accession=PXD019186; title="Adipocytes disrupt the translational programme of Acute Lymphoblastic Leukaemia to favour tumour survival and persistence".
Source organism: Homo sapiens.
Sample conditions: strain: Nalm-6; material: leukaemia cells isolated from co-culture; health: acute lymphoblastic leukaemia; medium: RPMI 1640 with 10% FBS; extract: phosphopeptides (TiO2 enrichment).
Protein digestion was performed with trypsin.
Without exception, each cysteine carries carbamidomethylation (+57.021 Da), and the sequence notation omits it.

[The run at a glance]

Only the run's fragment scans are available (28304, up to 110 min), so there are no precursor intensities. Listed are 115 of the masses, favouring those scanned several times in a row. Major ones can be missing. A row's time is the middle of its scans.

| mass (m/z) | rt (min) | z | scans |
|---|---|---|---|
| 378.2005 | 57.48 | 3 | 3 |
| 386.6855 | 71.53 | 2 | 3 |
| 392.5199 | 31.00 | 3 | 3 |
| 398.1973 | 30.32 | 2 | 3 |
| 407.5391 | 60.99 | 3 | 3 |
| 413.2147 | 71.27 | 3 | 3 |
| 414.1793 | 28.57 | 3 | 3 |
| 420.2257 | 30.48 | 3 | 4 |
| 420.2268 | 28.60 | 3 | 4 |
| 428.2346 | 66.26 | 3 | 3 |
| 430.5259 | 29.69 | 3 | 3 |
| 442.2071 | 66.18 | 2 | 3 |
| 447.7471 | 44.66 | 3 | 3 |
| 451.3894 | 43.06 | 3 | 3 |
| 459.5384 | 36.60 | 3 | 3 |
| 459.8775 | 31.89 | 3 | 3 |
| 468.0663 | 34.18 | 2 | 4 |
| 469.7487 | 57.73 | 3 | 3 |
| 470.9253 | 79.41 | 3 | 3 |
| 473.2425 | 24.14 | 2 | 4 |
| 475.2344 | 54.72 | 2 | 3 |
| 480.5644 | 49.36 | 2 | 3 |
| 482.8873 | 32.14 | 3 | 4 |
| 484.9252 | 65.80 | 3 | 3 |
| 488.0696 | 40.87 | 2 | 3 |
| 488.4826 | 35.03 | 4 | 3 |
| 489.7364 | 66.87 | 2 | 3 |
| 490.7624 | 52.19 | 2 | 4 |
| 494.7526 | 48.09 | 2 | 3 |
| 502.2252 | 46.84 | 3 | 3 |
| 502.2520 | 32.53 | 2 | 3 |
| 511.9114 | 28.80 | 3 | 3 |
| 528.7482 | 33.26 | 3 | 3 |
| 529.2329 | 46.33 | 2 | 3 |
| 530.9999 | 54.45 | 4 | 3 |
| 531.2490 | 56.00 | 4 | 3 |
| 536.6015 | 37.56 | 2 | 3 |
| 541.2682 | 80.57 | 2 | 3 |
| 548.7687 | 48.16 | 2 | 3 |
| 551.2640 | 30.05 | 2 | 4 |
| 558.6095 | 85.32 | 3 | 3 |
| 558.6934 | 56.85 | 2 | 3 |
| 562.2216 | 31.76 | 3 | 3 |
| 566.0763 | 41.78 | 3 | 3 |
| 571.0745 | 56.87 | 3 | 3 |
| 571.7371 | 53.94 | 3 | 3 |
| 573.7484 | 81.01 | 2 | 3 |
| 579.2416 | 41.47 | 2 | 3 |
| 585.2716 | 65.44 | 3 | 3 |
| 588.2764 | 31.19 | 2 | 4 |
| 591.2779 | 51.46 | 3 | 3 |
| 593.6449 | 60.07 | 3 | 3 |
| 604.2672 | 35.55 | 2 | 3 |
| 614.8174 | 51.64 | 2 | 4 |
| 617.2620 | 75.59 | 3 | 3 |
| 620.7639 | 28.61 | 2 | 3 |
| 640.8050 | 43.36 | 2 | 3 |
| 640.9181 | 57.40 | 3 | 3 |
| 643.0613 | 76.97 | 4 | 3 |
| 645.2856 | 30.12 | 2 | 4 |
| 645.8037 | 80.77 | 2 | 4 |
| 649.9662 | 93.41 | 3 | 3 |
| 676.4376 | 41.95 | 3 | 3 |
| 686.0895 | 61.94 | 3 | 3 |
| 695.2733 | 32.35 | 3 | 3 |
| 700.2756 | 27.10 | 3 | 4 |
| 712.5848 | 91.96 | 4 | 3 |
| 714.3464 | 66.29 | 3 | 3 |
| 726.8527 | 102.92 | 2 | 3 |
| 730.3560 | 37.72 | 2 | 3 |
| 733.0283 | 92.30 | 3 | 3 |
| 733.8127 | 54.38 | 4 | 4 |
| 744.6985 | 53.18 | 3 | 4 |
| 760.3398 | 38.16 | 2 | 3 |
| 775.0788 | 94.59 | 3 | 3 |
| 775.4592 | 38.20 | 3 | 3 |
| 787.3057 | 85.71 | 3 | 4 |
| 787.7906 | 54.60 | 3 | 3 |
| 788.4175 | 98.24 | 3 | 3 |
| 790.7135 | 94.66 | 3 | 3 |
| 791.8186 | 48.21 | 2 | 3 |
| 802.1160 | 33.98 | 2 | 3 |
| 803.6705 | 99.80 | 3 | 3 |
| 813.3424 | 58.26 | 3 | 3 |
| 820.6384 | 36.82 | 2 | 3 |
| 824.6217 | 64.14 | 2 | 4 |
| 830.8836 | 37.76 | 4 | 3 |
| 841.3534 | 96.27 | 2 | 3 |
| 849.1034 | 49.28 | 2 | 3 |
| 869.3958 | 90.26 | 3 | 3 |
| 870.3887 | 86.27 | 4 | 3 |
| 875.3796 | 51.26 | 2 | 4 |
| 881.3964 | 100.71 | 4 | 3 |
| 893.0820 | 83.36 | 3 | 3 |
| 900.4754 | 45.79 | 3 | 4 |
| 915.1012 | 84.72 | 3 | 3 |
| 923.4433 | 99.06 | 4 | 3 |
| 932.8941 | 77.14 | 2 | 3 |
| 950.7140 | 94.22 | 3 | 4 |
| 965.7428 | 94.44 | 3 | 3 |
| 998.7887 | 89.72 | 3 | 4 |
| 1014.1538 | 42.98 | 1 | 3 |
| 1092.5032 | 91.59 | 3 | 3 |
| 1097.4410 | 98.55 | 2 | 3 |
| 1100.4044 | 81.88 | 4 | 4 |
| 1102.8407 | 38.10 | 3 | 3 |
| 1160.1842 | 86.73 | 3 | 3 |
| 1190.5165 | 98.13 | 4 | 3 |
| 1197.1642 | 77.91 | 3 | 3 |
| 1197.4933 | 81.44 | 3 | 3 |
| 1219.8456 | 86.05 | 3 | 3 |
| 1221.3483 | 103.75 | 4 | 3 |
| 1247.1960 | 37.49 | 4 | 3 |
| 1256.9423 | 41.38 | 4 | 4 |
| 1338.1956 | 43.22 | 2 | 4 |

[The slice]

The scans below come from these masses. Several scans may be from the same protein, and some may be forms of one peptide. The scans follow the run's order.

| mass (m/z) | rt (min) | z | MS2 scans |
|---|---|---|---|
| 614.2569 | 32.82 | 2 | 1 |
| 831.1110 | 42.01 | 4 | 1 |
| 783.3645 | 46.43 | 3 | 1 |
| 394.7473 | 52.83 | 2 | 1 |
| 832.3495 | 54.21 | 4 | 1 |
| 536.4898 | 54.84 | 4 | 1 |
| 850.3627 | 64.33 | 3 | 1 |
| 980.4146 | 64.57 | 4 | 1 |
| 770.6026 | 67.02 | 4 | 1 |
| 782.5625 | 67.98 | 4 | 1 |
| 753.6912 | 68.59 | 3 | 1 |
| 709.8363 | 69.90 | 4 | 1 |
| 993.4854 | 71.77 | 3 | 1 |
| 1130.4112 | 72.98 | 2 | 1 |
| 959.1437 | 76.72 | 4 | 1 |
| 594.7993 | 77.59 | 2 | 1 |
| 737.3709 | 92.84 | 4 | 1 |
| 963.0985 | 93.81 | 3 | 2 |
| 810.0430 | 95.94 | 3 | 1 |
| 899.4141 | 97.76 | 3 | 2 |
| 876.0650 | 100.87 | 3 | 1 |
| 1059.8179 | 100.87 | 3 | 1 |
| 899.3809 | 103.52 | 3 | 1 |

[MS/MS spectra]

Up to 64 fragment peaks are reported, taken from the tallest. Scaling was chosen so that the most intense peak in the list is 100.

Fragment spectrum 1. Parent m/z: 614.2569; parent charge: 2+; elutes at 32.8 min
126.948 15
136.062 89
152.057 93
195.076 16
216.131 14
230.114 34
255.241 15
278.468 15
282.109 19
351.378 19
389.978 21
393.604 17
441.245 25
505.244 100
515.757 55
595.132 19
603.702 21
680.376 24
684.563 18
What each peak is: 505.244: y5, 230.114: b2, 441.245: y5-CH4SO, 680.376: y8-CH4SO
Candidate sequences:
1. TQSS(+79.97)PAAPGGM(+15.99)K | tentative, 40%
2. TQS(+79.97)SPAAPGGM(+15.99)K | doubtful, 15%
The fragments leave the site open.
From: Histone deacetylase 5 (HDAC5, Q9UQL6), if the peptide is right

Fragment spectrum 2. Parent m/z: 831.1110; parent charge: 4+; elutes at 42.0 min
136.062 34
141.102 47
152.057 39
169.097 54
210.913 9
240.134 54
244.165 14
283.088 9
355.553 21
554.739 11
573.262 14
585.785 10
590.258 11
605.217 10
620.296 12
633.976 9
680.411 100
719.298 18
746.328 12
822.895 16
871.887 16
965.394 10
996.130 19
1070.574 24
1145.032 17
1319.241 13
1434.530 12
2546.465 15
What each peak is: 244.165: y2, 680.411: y6, 620.296: y11++, 871.887: y16++, 169.097: b2, 240.134: b3, 554.739: b12++, 590.258: b13++, 719.298: b15++, 1070.574: y10-H3PO4, 822.895: y16-H3PO4++, 141.102: a2
Candidate sequences:
1. APAASEGNHTDGAEEAAGSCAQAPSHS(+79.97)PPNKPK | leaning, 75%
2. APAASEGNHTDGAEEAAGSCAQAPS(+79.97)HSPPNKPK | doubtful, 15%
The fragments leave the site open.
From: Ubiquitin carboxyl-terminal hydrolase BAP1 (BAP1, Q92560)

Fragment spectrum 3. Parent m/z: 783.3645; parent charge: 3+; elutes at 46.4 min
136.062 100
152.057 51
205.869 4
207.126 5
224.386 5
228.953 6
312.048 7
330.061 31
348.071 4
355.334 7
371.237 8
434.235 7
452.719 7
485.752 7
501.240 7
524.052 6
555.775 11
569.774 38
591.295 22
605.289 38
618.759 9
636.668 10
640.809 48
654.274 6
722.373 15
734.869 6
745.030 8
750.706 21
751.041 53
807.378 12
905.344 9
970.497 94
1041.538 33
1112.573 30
What each peak is: 371.237: y3, 970.497: y9, 485.752: y9++, 1041.538: y10, 1112.573: y11, 722.373: y14++, 905.344: b8, 618.759: b11++, 654.274: b12++, 807.378: b8-H3PO4, 452.719: b9-H3PO4++, 501.240: b10-H3PO4++, 569.774: b11-H3PO4++, 605.289: b12-H3PO4++, 640.809: b13-H3PO4++, 750.706: precursor-H3PO4+++, 751.041: precursor-H3PO4+++ isotope
Candidate sequences:
1. GSES(+79.97)PRPNPPHAAPTGSQEPVR | leaning, 65%
2. GS(+79.97)ESPRPNPPHAAPTGSQEPVR | doubtful, 25%
The fragments leave the site open.
From: TBC1 domain family member 1 (TBC1D1, Q86TI0)

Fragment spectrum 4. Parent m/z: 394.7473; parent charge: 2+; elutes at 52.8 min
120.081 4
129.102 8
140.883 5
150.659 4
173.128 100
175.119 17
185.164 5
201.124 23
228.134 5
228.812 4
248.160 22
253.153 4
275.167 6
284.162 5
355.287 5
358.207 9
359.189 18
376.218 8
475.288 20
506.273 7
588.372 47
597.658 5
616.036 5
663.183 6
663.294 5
What each peak is: 248.160: y2, 376.218: y3, 475.288: y4, 588.372: y5, 201.124: b2, 129.102: y1-H2O, 358.207: y3-H2O, 359.189: y3-NH3, 173.128: a2, 228.134: internal-VQ
Candidate sequences:
1. SLLVQTK | fairly confident, 85%
From: Large ribosomal subunit protein uL3 (RPL3, P39023)

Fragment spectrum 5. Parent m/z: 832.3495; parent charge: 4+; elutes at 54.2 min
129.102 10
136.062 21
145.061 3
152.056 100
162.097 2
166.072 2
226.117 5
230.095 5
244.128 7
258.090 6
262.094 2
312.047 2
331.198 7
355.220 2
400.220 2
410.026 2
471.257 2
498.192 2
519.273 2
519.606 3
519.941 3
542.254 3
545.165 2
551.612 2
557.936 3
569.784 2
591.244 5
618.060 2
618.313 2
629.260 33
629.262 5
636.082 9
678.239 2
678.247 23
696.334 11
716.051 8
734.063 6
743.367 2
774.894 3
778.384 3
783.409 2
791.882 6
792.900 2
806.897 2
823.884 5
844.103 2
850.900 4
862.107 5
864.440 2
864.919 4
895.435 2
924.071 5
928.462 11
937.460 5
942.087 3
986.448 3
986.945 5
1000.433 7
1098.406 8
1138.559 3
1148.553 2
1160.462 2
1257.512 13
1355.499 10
What each peak is: 331.198: y3, 498.192: y4, 1098.406: y10, 1355.499: y12, 678.247: y12++, 244.128: b2, 1138.559: b11, 569.784: b11++, 618.313: b12++, 986.448: b19++, 129.102: y1-H2O, 400.220: y4-H3PO4, 471.257: y5-H3PO4, 1000.433: y10-H3PO4, 1160.462: y11-H3PO4, 1257.512: y12-H3PO4, 629.262: y12-H3PO4++, 226.117: b2-H2O, 542.254: b5-NH3, 783.409: b8-H2O, 696.334: b14-H3PO4++, 937.460: b19-H3PO4++, 545.165: internal-PCGDD, 986.945: b19++ isotope
Candidate sequences:
1. KDPAFGGKHEAPSS(+79.97)PISGQPCGDDQNAS(+79.97)PSK | leaning, 65%
2. KDPAFGGKHEAPS(+79.97)SPISGQPCGDDQNAS(+79.97)PSK | doubtful, 20%
The fragments leave the site open.
From: Nuclear receptor corepressor 1 (NCOR1, O75376)

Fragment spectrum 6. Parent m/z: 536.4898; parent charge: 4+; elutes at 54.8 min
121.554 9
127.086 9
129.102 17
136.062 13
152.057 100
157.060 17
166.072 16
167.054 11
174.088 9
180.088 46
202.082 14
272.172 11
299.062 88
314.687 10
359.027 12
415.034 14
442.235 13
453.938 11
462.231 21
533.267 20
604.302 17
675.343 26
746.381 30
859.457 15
What each peak is: 462.231: y4, 533.267: y5, 604.302: y6, 675.343: y7, 746.381: y8, 859.457: y9, 202.082: b2, 174.088: a2
Candidate sequences:
1. NSASMS(+79.97)PGHPTHLAAAASAER | leaning, 65%
2. NSAS(+79.97)MSPGHPTHLAAAASAER | doubtful, 15%
3. NSASMSPGHPT(+79.97)HLAAAASAER | doubtful, 5%
The fragments leave the site open.
From: Nuclear receptor corepressor 1 (NCOR1, O75376)

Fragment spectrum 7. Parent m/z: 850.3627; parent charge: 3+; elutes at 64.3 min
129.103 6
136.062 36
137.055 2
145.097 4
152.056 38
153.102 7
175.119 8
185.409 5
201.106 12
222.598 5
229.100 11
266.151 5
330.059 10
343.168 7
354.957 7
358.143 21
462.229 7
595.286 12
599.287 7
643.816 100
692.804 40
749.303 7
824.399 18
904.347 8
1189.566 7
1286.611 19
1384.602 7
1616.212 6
What each peak is: 175.119: y1, 462.229: y4, 599.287: y5, 824.399: y7, 1384.602: y12, 692.804: y12++, 1189.566: y11-H3PO4, 595.286: y11-H3PO4++, 1286.611: y12-H3PO4, 643.816: y12-H3PO4++, 145.097: a2, 201.106: internal-PM-CO, 229.100: internal-PM, 266.151: internal-APP, 358.143: internal-PME
Candidate sequences:
1. ATPMEFQDSSAPPAQS(+79.97)PQHATDR | fairly confident, 90%
From: Microtubule organization protein AKNA (AKNA, Q7Z591)

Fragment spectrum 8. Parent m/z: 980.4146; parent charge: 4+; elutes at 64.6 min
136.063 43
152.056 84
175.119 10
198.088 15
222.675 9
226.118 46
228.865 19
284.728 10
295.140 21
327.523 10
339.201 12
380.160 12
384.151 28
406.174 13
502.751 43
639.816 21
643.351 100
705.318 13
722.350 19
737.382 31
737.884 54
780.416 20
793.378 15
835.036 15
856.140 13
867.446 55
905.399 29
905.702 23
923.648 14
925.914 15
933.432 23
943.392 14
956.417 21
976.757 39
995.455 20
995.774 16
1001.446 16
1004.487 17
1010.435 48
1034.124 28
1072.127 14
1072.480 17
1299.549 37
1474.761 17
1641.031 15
What each peak is: 175.119: y1, 643.351: y6, 780.416: y7, 867.446: y8, 1004.487: y9, 502.751: y9++, 737.382: y14++, 1299.549: y23++, 384.151: b4-H3PO4, 722.350: b7-H3PO4, 793.378: b8-H3PO4, 339.201: internal-PQI, 737.884: y14++ isotope
Candidate sequences:
1. ADQS(+79.97)PQIATTLDDCQQSDHSS(+79.97)PVSSVHSHPGQSVR | tentative, 50%
2. ADQS(+79.97)PQIATTLDDCQQS(+79.97)DHSSPVSSVHSHPGQSVR | doubtful, 15%
3. ADQS(+79.97)PQIATTLDDCQQSDHS(+79.97)SPVSSVHSHPGQSVR | doubtful, 15%
The fragments leave the site open.
From: Histone acetyltransferase KAT6B (KAT6B, Q8WYB5), if the peptide is right

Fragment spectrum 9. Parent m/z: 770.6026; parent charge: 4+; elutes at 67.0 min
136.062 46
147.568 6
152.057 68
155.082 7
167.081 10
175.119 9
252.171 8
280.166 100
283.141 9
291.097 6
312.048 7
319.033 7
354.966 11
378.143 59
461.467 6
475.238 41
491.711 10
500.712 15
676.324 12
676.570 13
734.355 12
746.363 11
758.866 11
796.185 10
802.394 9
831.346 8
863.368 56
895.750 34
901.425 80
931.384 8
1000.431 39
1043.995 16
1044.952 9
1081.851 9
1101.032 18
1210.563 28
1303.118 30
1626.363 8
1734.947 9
What each peak is: 175.119: y1, 475.238: y3, 863.368: y7, 1000.431: y8, 500.712: y8++, 1043.995: y19++, 1210.563: y22++, 1303.118: y24++, 901.425: y25+++, 676.324: y25++++, 378.143: b3, 491.711: y8-H2O++, 167.081: b2-H3PO4, 280.166: b3-H3PO4, 155.082: internal-PG, 283.141: internal-PGQ, 676.570: y25++++ isotope
Candidate sequences:
1. S(+79.97)PIPGQGYLGTERPSSVSSVHSEGDYHR | fairly confident, 90%
From: Nuclear receptor corepressor 1 (NCOR1, O75376)

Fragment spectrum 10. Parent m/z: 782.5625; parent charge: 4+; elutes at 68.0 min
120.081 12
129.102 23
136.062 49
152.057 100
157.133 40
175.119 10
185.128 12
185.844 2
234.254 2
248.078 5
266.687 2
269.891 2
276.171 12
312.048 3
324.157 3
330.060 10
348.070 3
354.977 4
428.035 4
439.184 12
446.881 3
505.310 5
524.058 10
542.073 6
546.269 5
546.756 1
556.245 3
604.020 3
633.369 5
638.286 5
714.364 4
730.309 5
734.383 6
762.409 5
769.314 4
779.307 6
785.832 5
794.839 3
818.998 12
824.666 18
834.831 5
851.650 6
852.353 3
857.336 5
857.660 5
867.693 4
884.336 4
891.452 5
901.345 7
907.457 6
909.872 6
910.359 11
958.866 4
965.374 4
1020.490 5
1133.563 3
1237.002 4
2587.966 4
What each peak is: 175.119: y1, 505.310: y4, 633.369: y5, 762.409: y6, 891.452: y7, 1020.490: y8, 546.269: y9++, 185.128: b2, 779.307: y13-H3PO4++, 901.345: y15-H3PO4++, 157.133: a2, 324.157: internal-PPE, 439.184: internal-PPED, 120.081: Imm-F
Candidate sequences:
1. ALFKPPEDSQDDES(+79.97)DS(+79.97)DAEEEQTTKR | fairly confident, 90%
From: THO complex subunit 5 (THOC5, Q13769)

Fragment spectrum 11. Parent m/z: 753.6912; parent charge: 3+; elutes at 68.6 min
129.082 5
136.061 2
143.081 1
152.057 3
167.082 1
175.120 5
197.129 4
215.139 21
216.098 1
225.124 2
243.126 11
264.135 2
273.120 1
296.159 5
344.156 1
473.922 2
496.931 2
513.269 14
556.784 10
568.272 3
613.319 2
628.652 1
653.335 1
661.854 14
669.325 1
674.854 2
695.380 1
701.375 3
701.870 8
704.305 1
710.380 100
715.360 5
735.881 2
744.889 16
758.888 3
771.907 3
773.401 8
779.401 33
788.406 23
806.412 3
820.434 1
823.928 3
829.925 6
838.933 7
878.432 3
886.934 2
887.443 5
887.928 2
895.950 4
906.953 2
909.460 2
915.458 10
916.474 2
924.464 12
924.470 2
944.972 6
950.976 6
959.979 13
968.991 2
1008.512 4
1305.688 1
What each peak is: 175.120: y1, 715.360: y6, 513.269: y9++, 556.784: y10++, 613.319: y11++, 661.854: y12++, 710.380: y13++, 887.928: y16++, 1008.512: y9-NH3, 1305.688: y12-NH3, 653.335: y12-NH3++, 701.375: y13-H2O++, 701.870: y13-NH3++, 744.889: y14-H3PO4++, 788.406: y15-H3PO4++, 838.933: y16-H3PO4++, 895.950: y17-H3PO4++, 924.464: y18-H3PO4++, 959.979: y19-H3PO4++, 225.124: b2-H2O, 296.159: b3-H2O, 568.272: b6-H2O, 215.139: a2, 216.098: internal-NT, 273.120: internal-GNT, 344.156: internal-AGNT
Candidate sequences:
1. ELAGNTSS(+79.97)PPLSPGRPSPMQR | confident, 98%
From: BCL11 transcription factor A (BCL11A, Q9H165)

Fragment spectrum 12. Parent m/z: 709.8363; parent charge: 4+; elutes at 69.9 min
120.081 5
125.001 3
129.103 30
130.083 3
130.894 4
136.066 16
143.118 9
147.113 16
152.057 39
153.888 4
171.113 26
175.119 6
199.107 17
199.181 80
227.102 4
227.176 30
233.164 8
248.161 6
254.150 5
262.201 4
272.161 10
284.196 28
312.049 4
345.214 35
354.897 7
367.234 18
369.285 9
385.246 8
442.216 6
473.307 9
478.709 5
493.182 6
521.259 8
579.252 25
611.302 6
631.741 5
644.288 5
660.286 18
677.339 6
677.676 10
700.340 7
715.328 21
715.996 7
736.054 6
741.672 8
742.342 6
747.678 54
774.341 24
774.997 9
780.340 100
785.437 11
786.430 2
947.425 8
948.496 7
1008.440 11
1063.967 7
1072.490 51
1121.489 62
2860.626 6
What each peak is: 147.113: y1, 248.161: y2, 345.214: y3, 473.307: y4, 948.496: y9, 1008.440: y19++, 1121.489: y21++, 780.340: y22+++, 227.176: b2, 284.196: b3, 129.103: y1-H2O, 1072.490: y21-H3PO4++, 742.342: b15-H2O++, 199.181: a2, 143.118: internal-LG-CO, 171.113: internal-LG, 199.107: internal-TP, 227.102: internal-PE, 254.150: internal-GLT-H2O, 272.161: internal-GLT, 385.246: internal-LGLT
Candidate sequences:
1. LLGLTPPEGGAGDRS(+79.97)EEEASSTEKPTK | tentative, 40%
2. LLGLTPPEGGAGDRSEEEAS(+79.97)STEKPTK | doubtful, 20%
3. LLGLTPPEGGAGDRSEEEASS(+79.97)TEKPTK | doubtful, 15%
4. LLGLTPPEGGAGDRSEEEASST(+79.97)EKPTK | doubtful, 10%
The fragments leave the site open.
From: Nucleolar protein 12 (NOL12, Q9UGY1)

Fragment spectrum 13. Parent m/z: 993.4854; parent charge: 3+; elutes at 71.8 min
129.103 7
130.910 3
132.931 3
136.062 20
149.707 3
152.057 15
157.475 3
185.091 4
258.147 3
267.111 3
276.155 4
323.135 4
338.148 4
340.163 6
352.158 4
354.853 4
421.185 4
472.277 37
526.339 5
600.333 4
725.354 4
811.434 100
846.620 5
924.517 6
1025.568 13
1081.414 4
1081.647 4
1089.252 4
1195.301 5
What each peak is: 276.155: y2, 472.277: y4, 600.333: y5, 811.434: y7, 924.517: y8, 1025.568: y9, 526.339: b5, 129.103: y1-H2O, 258.147: y2-H2O, 340.163: internal-PNQ
Candidate sequences:
1. LKGQVSQETLSEEASS(+79.97)QATLPNQPVEK | doubtful, 20%
2. LKGQVSQETLSEEAS(+79.97)SQATLPNQPVEK | doubtful, 20%
3. LKGQVSQETLS(+79.97)EEASSQATLPNQPVEK | doubtful, 15%
4. LKGQVS(+79.97)QETLSEEASSQATLPNQPVEK | doubtful, 15%
The fragments leave the site open.
From: Fanconi anemia group I protein (FANCI, Q9NVI1), if the peptide is right

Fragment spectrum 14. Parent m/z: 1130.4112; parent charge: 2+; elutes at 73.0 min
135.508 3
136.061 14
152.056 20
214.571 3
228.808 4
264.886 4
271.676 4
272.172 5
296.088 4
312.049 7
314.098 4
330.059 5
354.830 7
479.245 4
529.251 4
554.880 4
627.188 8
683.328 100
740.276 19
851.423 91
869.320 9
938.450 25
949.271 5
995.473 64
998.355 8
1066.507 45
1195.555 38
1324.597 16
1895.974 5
What each peak is: 272.172: y2, 529.251: y4, 683.328: y6, 851.423: y8, 938.450: y9, 995.473: y10, 1066.507: y11, 1195.555: y12, 1324.597: y13, 314.098: b3-H3PO4
Candidate sequences:
1. S(+79.97)EDEDS(+79.97)LEEAGSPAPGPCPR | confident, 99%
From: Kelch domain-containing protein 4 (KLHDC4, Q8TBB5)

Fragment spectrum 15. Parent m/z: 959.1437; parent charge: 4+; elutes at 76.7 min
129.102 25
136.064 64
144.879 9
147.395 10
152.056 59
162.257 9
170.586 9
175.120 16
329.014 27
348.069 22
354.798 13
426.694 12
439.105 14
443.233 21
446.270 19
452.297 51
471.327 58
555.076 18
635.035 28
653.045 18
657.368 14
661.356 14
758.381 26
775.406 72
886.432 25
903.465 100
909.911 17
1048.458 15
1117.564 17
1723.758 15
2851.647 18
What each peak is: 175.120: y1, 446.270: y4, 661.356: y6, 775.406: y7, 903.465: y8, 1117.564: y10, 452.297: b4, 758.381: y7-NH3, 886.432: y8-NH3, 443.233: y8-H2O++, 1723.758: b15-H3PO4
Candidate sequences:
1. VPVRPPQQYS(+79.97)DDEDDYEDDEEDDVQNTNSALR | fairly confident, 85%
From: Ubiquitin carboxyl-terminal hydrolase BAP1 (BAP1, Q92560)

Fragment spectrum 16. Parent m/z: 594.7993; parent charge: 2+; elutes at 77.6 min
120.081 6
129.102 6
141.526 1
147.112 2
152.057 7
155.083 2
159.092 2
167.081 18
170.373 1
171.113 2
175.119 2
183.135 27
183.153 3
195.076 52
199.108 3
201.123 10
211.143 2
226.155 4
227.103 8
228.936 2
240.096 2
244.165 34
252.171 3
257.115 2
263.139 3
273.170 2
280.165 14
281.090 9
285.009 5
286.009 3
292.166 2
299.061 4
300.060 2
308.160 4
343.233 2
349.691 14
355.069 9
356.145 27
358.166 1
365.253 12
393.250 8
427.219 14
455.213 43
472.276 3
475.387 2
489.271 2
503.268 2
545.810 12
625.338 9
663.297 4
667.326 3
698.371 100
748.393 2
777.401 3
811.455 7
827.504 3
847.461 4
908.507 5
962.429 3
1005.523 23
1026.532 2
What each peak is: 147.112: y1, 244.165: y2, 343.233: y3, 472.276: y4, 698.371: y6, 349.691: y6++, 811.455: y7, 908.507: y8, 281.090: b2, 129.102: y1-H2O, 226.155: y2-H2O, 489.271: y9-H3PO4++, 280.165: b3-H3PO4, 393.250: b4-H3PO4, 748.393: b7-H3PO4, 847.461: b8-H3PO4, 545.810: precursor-H3PO4++, 356.145: internal-PEE, 455.213: internal-PEEV
Candidate sequences:
1. LS(+79.97)PIPEEVPK | confident, 99%
From: Remodeling and spacing factor 1 (RSF1, Q96T23)

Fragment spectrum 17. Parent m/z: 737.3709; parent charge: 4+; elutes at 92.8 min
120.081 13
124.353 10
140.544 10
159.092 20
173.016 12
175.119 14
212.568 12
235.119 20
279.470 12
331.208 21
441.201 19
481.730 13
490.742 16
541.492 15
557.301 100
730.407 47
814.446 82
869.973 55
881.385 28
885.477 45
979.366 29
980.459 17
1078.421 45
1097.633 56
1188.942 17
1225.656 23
What each peak is: 175.119: y1, 331.208: y3, 557.301: y5, 885.477: y8, 1097.633: y10, 730.407: y13++, 814.446: y15++, 979.366: b7, 1078.421: b8, 869.973: y16-NH3++, 881.385: b7-H3PO4, 441.201: b7-H3PO4++, 980.459: b8-H3PO4, 490.742: b8-H3PO4++, 235.119: internal-PH, 159.092: Imm-W
Candidate sequences:
1. S(+79.97)PNREWEVLQPAPHQVITNLPEGVR | fairly confident, 90%
From: Nuclear receptor corepressor 1 (NCOR1, O75376)

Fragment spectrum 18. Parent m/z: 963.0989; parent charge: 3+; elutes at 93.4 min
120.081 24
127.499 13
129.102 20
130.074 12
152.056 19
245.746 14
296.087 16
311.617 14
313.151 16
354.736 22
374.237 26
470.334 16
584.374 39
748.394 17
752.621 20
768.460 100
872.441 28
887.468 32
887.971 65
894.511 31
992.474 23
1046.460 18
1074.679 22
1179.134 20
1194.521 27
What each peak is: 374.237: y4, 584.374: y6, 768.460: y8, 992.474: y10, 1194.521: y12, 1046.460: b10, 129.102: y1-H2O, 894.511: y10-H3PO4, 872.441: y18-H3PO4++, 313.151: internal-PNT, 120.081: Imm-F
Candidate sequences:
1. MQNNSSPSISPNTSFTSDGS(+79.97)PSPLGGIK | tentative, 60%
From: 5'-3' exoribonuclease 2 (XRN2, Q9H0D6), if the peptide is right

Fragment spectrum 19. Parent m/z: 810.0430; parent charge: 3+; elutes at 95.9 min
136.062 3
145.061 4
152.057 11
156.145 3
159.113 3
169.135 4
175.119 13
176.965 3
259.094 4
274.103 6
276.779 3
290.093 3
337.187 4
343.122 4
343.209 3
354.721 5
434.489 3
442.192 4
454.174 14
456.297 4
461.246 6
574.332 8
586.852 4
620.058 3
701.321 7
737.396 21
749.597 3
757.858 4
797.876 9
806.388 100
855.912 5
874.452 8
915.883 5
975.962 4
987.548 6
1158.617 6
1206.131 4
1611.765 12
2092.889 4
What each peak is: 175.119: y1, 461.246: y4, 574.332: y5, 737.396: y6, 874.452: y7, 987.548: y8, 1158.617: y10, 701.321: y11++, 757.858: y12++, 1611.765: y13, 806.388: y13++, 855.912: y14++, 145.061: b2, 274.103: b3, 797.876: y13-NH3++, 975.962: y16-H2O++, 343.122: b4-H2O, 442.192: b5-H2O, 259.094: internal-EE, 454.174: internal-PLY(+79.97)
Candidate sequences:
1. SGESVEEVPLY(+79.97)GNLHYLQTGR | confident, 99%
From: Signaling threshold-regulating transmembrane adapter 1 (SIT1, Q9Y3P8)

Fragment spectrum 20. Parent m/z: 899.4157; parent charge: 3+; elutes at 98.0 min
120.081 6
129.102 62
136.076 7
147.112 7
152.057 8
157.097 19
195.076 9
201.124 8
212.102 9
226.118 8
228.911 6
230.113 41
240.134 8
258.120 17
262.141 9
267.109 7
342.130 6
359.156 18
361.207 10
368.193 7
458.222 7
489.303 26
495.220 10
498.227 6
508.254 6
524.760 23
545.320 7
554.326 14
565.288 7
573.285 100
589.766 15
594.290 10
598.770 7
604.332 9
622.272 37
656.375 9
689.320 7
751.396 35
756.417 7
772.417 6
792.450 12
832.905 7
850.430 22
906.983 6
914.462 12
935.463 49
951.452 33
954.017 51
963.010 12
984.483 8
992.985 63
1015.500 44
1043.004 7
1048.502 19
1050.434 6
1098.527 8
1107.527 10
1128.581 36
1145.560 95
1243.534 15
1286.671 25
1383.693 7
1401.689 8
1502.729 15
What each peak is: 147.112: y1, 262.141: y2, 361.207: y3, 489.303: y4, 604.332: y5, 751.396: y6, 914.462: y7, 1015.500: y8, 508.254: y8++, 1128.581: y9, 1286.671: y11, 1401.689: y12, 1502.729: y13, 157.097: b2, 1383.693: y12-H2O, 935.463: y17-H3PO4++, 992.985: y18-H3PO4++, 240.134: b3-H2O, 368.193: b4-H2O, 498.227: b5-NH3, 129.102: a2, 359.156: internal-TQE, 458.222: internal-VTQE, 120.081: Imm-F, 136.076: Imm-Y
Candidate sequences:
1. GVTQEVDGLS(+79.97)QTDGTLTYFDKVDK | fairly confident, 90%
2. GVTQEVDGLSQT(+79.97)DGTLTYFDKVDK | doubtful, 5%
The fragments leave the site open.
From: Phospholipid-transporting ATPase IG (ATP11C, Q8NB49)

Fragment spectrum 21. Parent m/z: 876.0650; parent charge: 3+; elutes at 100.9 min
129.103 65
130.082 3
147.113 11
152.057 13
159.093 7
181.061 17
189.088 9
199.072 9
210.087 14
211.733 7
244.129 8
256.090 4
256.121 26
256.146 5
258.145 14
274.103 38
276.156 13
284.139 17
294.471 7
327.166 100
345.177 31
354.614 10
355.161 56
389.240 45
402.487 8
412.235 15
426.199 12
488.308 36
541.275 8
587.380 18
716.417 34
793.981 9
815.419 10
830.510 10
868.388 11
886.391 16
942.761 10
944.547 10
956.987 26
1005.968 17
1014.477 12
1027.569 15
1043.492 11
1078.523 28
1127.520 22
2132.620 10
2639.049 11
What each peak is: 147.113: y1, 276.156: y2, 389.240: y3, 488.308: y4, 587.380: y5, 716.417: y6, 1005.968: y16++, 1127.520: y19++, 274.103: b3, 129.103: y1-H2O, 258.145: y2-H2O, 1027.569: y9-H3PO4, 815.419: y14-H3PO4++, 956.987: y16-H3PO4++, 1078.523: y19-H3PO4++, 199.072: b2-H2O, 256.090: b3-H2O, 355.161: b4-H2O, 426.199: b5-H2O, 189.088: a2, 244.129: internal-SGV, 256.146: internal-PW-CO, 284.139: internal-PW, 412.235: internal-PWK, 541.275: internal-PWKE, 159.093: Imm-W
Candidate sequences:
1. ESGVAGDPWKEETDT(+79.97)DLEVVLEK | fairly confident, 90%
2. ESGVAGDPWKEET(+79.97)DTDLEVVLEK | doubtful, 10%
The fragments leave the site open.
From: Lysine-rich nucleolar protein 1 (KNOP1, Q1ED39)

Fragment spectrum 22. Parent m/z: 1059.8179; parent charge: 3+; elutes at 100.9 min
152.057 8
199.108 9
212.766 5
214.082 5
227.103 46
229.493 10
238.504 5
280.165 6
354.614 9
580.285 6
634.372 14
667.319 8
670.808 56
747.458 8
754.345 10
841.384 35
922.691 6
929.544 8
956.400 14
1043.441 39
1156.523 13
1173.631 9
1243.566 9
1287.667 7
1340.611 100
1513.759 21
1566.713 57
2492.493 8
What each peak is: 580.285: y6, 667.319: y7, 754.345: y8, 841.384: y9, 956.400: y10, 1043.441: y11, 1156.523: y12, 1243.566: y13, 1340.611: y14, 670.808: y14++, 1566.713: y16, 634.372: b6, 747.458: b7, 929.544: b9-H3PO4, 1173.631: b11-H3PO4, 1287.667: b13-H3PO4, 1513.759: b15-H3PO4, 199.108: internal-PE-CO, 227.103: internal-PE
Candidate sequences:
1. AQLLHALS(+79.97)LDEGGPEPEPSLSDSSSGGSFGR | confident, 99%
From: NEDD4-binding protein 3 (N4BP3, O15049)

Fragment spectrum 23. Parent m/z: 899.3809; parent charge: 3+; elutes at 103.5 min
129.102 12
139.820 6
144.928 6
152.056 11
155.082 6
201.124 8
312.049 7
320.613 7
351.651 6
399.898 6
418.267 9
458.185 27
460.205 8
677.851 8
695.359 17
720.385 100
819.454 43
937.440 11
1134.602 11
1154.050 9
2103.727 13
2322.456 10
What each peak is: 418.267: y4, 720.385: y8, 819.454: y9, 1134.602: y12, 695.359: y15++, 129.102: y1-H2O, 201.124: y4-NH3++, 155.082: internal-PG, 458.185: internal-PGTSD
Candidate sequences:
1. SDDGLS(+79.97)TASS(+79.97)PEPGTSDLVGSASSALK | doubtful, 15%
2. SDDGLSTAS(+79.97)S(+79.97)PEPGTSDLVGSASSALK | doubtful, 15%
3. S(+79.97)DDGLSTASS(+79.97)PEPGTSDLVGSASSALK | doubtful, 10%
4. SDDGLST(+79.97)ASS(+79.97)PEPGTSDLVGSASSALK | doubtful, 5%
The fragments leave the site open.
From: BCL11 transcription factor A (BCL11A, Q9H165), if the peptide is right

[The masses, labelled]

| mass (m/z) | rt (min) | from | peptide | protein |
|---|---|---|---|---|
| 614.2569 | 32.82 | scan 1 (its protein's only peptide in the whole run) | TQSS(+79.97)PAAPGGM(+15.99)K (only a guess) | HDAC5, if the peptide is right (rests on one peptide) |
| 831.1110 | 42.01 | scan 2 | APAASEGNHTDGAEEAAGSCAQAPSHS(+79.97)PPNKPK (site uncertain) | BAP1 |
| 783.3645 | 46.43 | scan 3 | GSES(+79.97)PRPNPPHAAPTGSQEPVR (site uncertain) | TBC1D1 |
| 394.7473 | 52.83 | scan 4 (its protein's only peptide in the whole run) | SLLVQTK | RPL3 (rests on one peptide) |
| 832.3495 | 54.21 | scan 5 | KDPAFGGKHEAPSS(+79.97)PISGQPCGDDQNAS(+79.97)PSK (site uncertain) | NCOR1 |
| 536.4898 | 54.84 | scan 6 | NSASMS(+79.97)PGHPTHLAAAASAER (site uncertain) | NCOR1 |
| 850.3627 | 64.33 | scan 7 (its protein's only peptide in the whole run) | ATPMEFQDSSAPPAQS(+79.97)PQHATDR | AKNA (rests on one peptide) |
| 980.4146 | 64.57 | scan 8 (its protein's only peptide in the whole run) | ADQS(+79.97)PQIATTLDDCQQSDHSS(+79.97)PVSSVHSHPGQSVR (only a guess) | KAT6B, if the peptide is right (rests on one peptide) |
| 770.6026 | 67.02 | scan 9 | S(+79.97)PIPGQGYLGTERPSSVSSVHSEGDYHR | NCOR1 |
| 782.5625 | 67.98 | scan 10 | ALFKPPEDSQDDES(+79.97)DS(+79.97)DAEEEQTTKR | THOC5 |
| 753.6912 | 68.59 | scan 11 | ELAGNTSS(+79.97)PPLSPGRPSPMQR | BCL11A |
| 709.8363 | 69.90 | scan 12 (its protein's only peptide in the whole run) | LLGLTPPEGGAGDRS(+79.97)EEEASSTEKPTK (site uncertain) | NOL12 (rests on one peptide) |
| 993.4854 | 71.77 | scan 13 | LKGQVSQETLSEEASS(+79.97)QATLPNQPVEK (only a guess) | FANCI, if the peptide is right |
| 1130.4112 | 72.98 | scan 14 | S(+79.97)EDEDS(+79.97)LEEAGSPAPGPCPR | KLHDC4 |
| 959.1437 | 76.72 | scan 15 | VPVRPPQQYS(+79.97)DDEDDYEDDEEDDVQNTNSALR | BAP1 |
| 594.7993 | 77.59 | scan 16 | LS(+79.97)PIPEEVPK | RSF1 |
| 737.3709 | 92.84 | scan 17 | S(+79.97)PNREWEVLQPAPHQVITNLPEGVR | NCOR1 |
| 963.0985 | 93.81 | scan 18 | MQNNSSPSISPNTSFTSDGS(+79.97)PSPLGGIK (uncertain) | XRN2, if the peptide is right |
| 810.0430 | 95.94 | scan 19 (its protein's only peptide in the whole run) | SGESVEEVPLY(+79.97)GNLHYLQTGR | SIT1 (rests on one peptide) |
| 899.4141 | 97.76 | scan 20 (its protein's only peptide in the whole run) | GVTQEVDGLS(+79.97)QTDGTLTYFDKVDK (site uncertain) | ATP11C (rests on one peptide) |
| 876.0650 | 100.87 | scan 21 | ESGVAGDPWKEETDT(+79.97)DLEVVLEK (site uncertain) | KNOP1 |
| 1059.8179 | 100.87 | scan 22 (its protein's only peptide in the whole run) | AQLLHALS(+79.97)LDEGGPEPEPSLSDSSSGGSFGR | N4BP3 (rests on one peptide) |
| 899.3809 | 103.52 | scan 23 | SDDGLS(+79.97)TASS(+79.97)PEPGTSDLVGSASSALK (only a guess) | BCL11A, if the peptide is right |

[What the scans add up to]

- Scans 2 and 15: 2 peptides of Ubiquitin carboxyl-terminal hydrolase BAP1 (BAP1, Q92560). These scans cover residues 301-333 and 386-417 of its 729 residues.
- Scans 5, 6, 9 and 17: 4 peptides of Nuclear receptor corepressor 1 (NCOR1, O75376). These scans cover residues 145-175, 999-1023, 1694-1714 and 2337-2364 of its 2440 residues.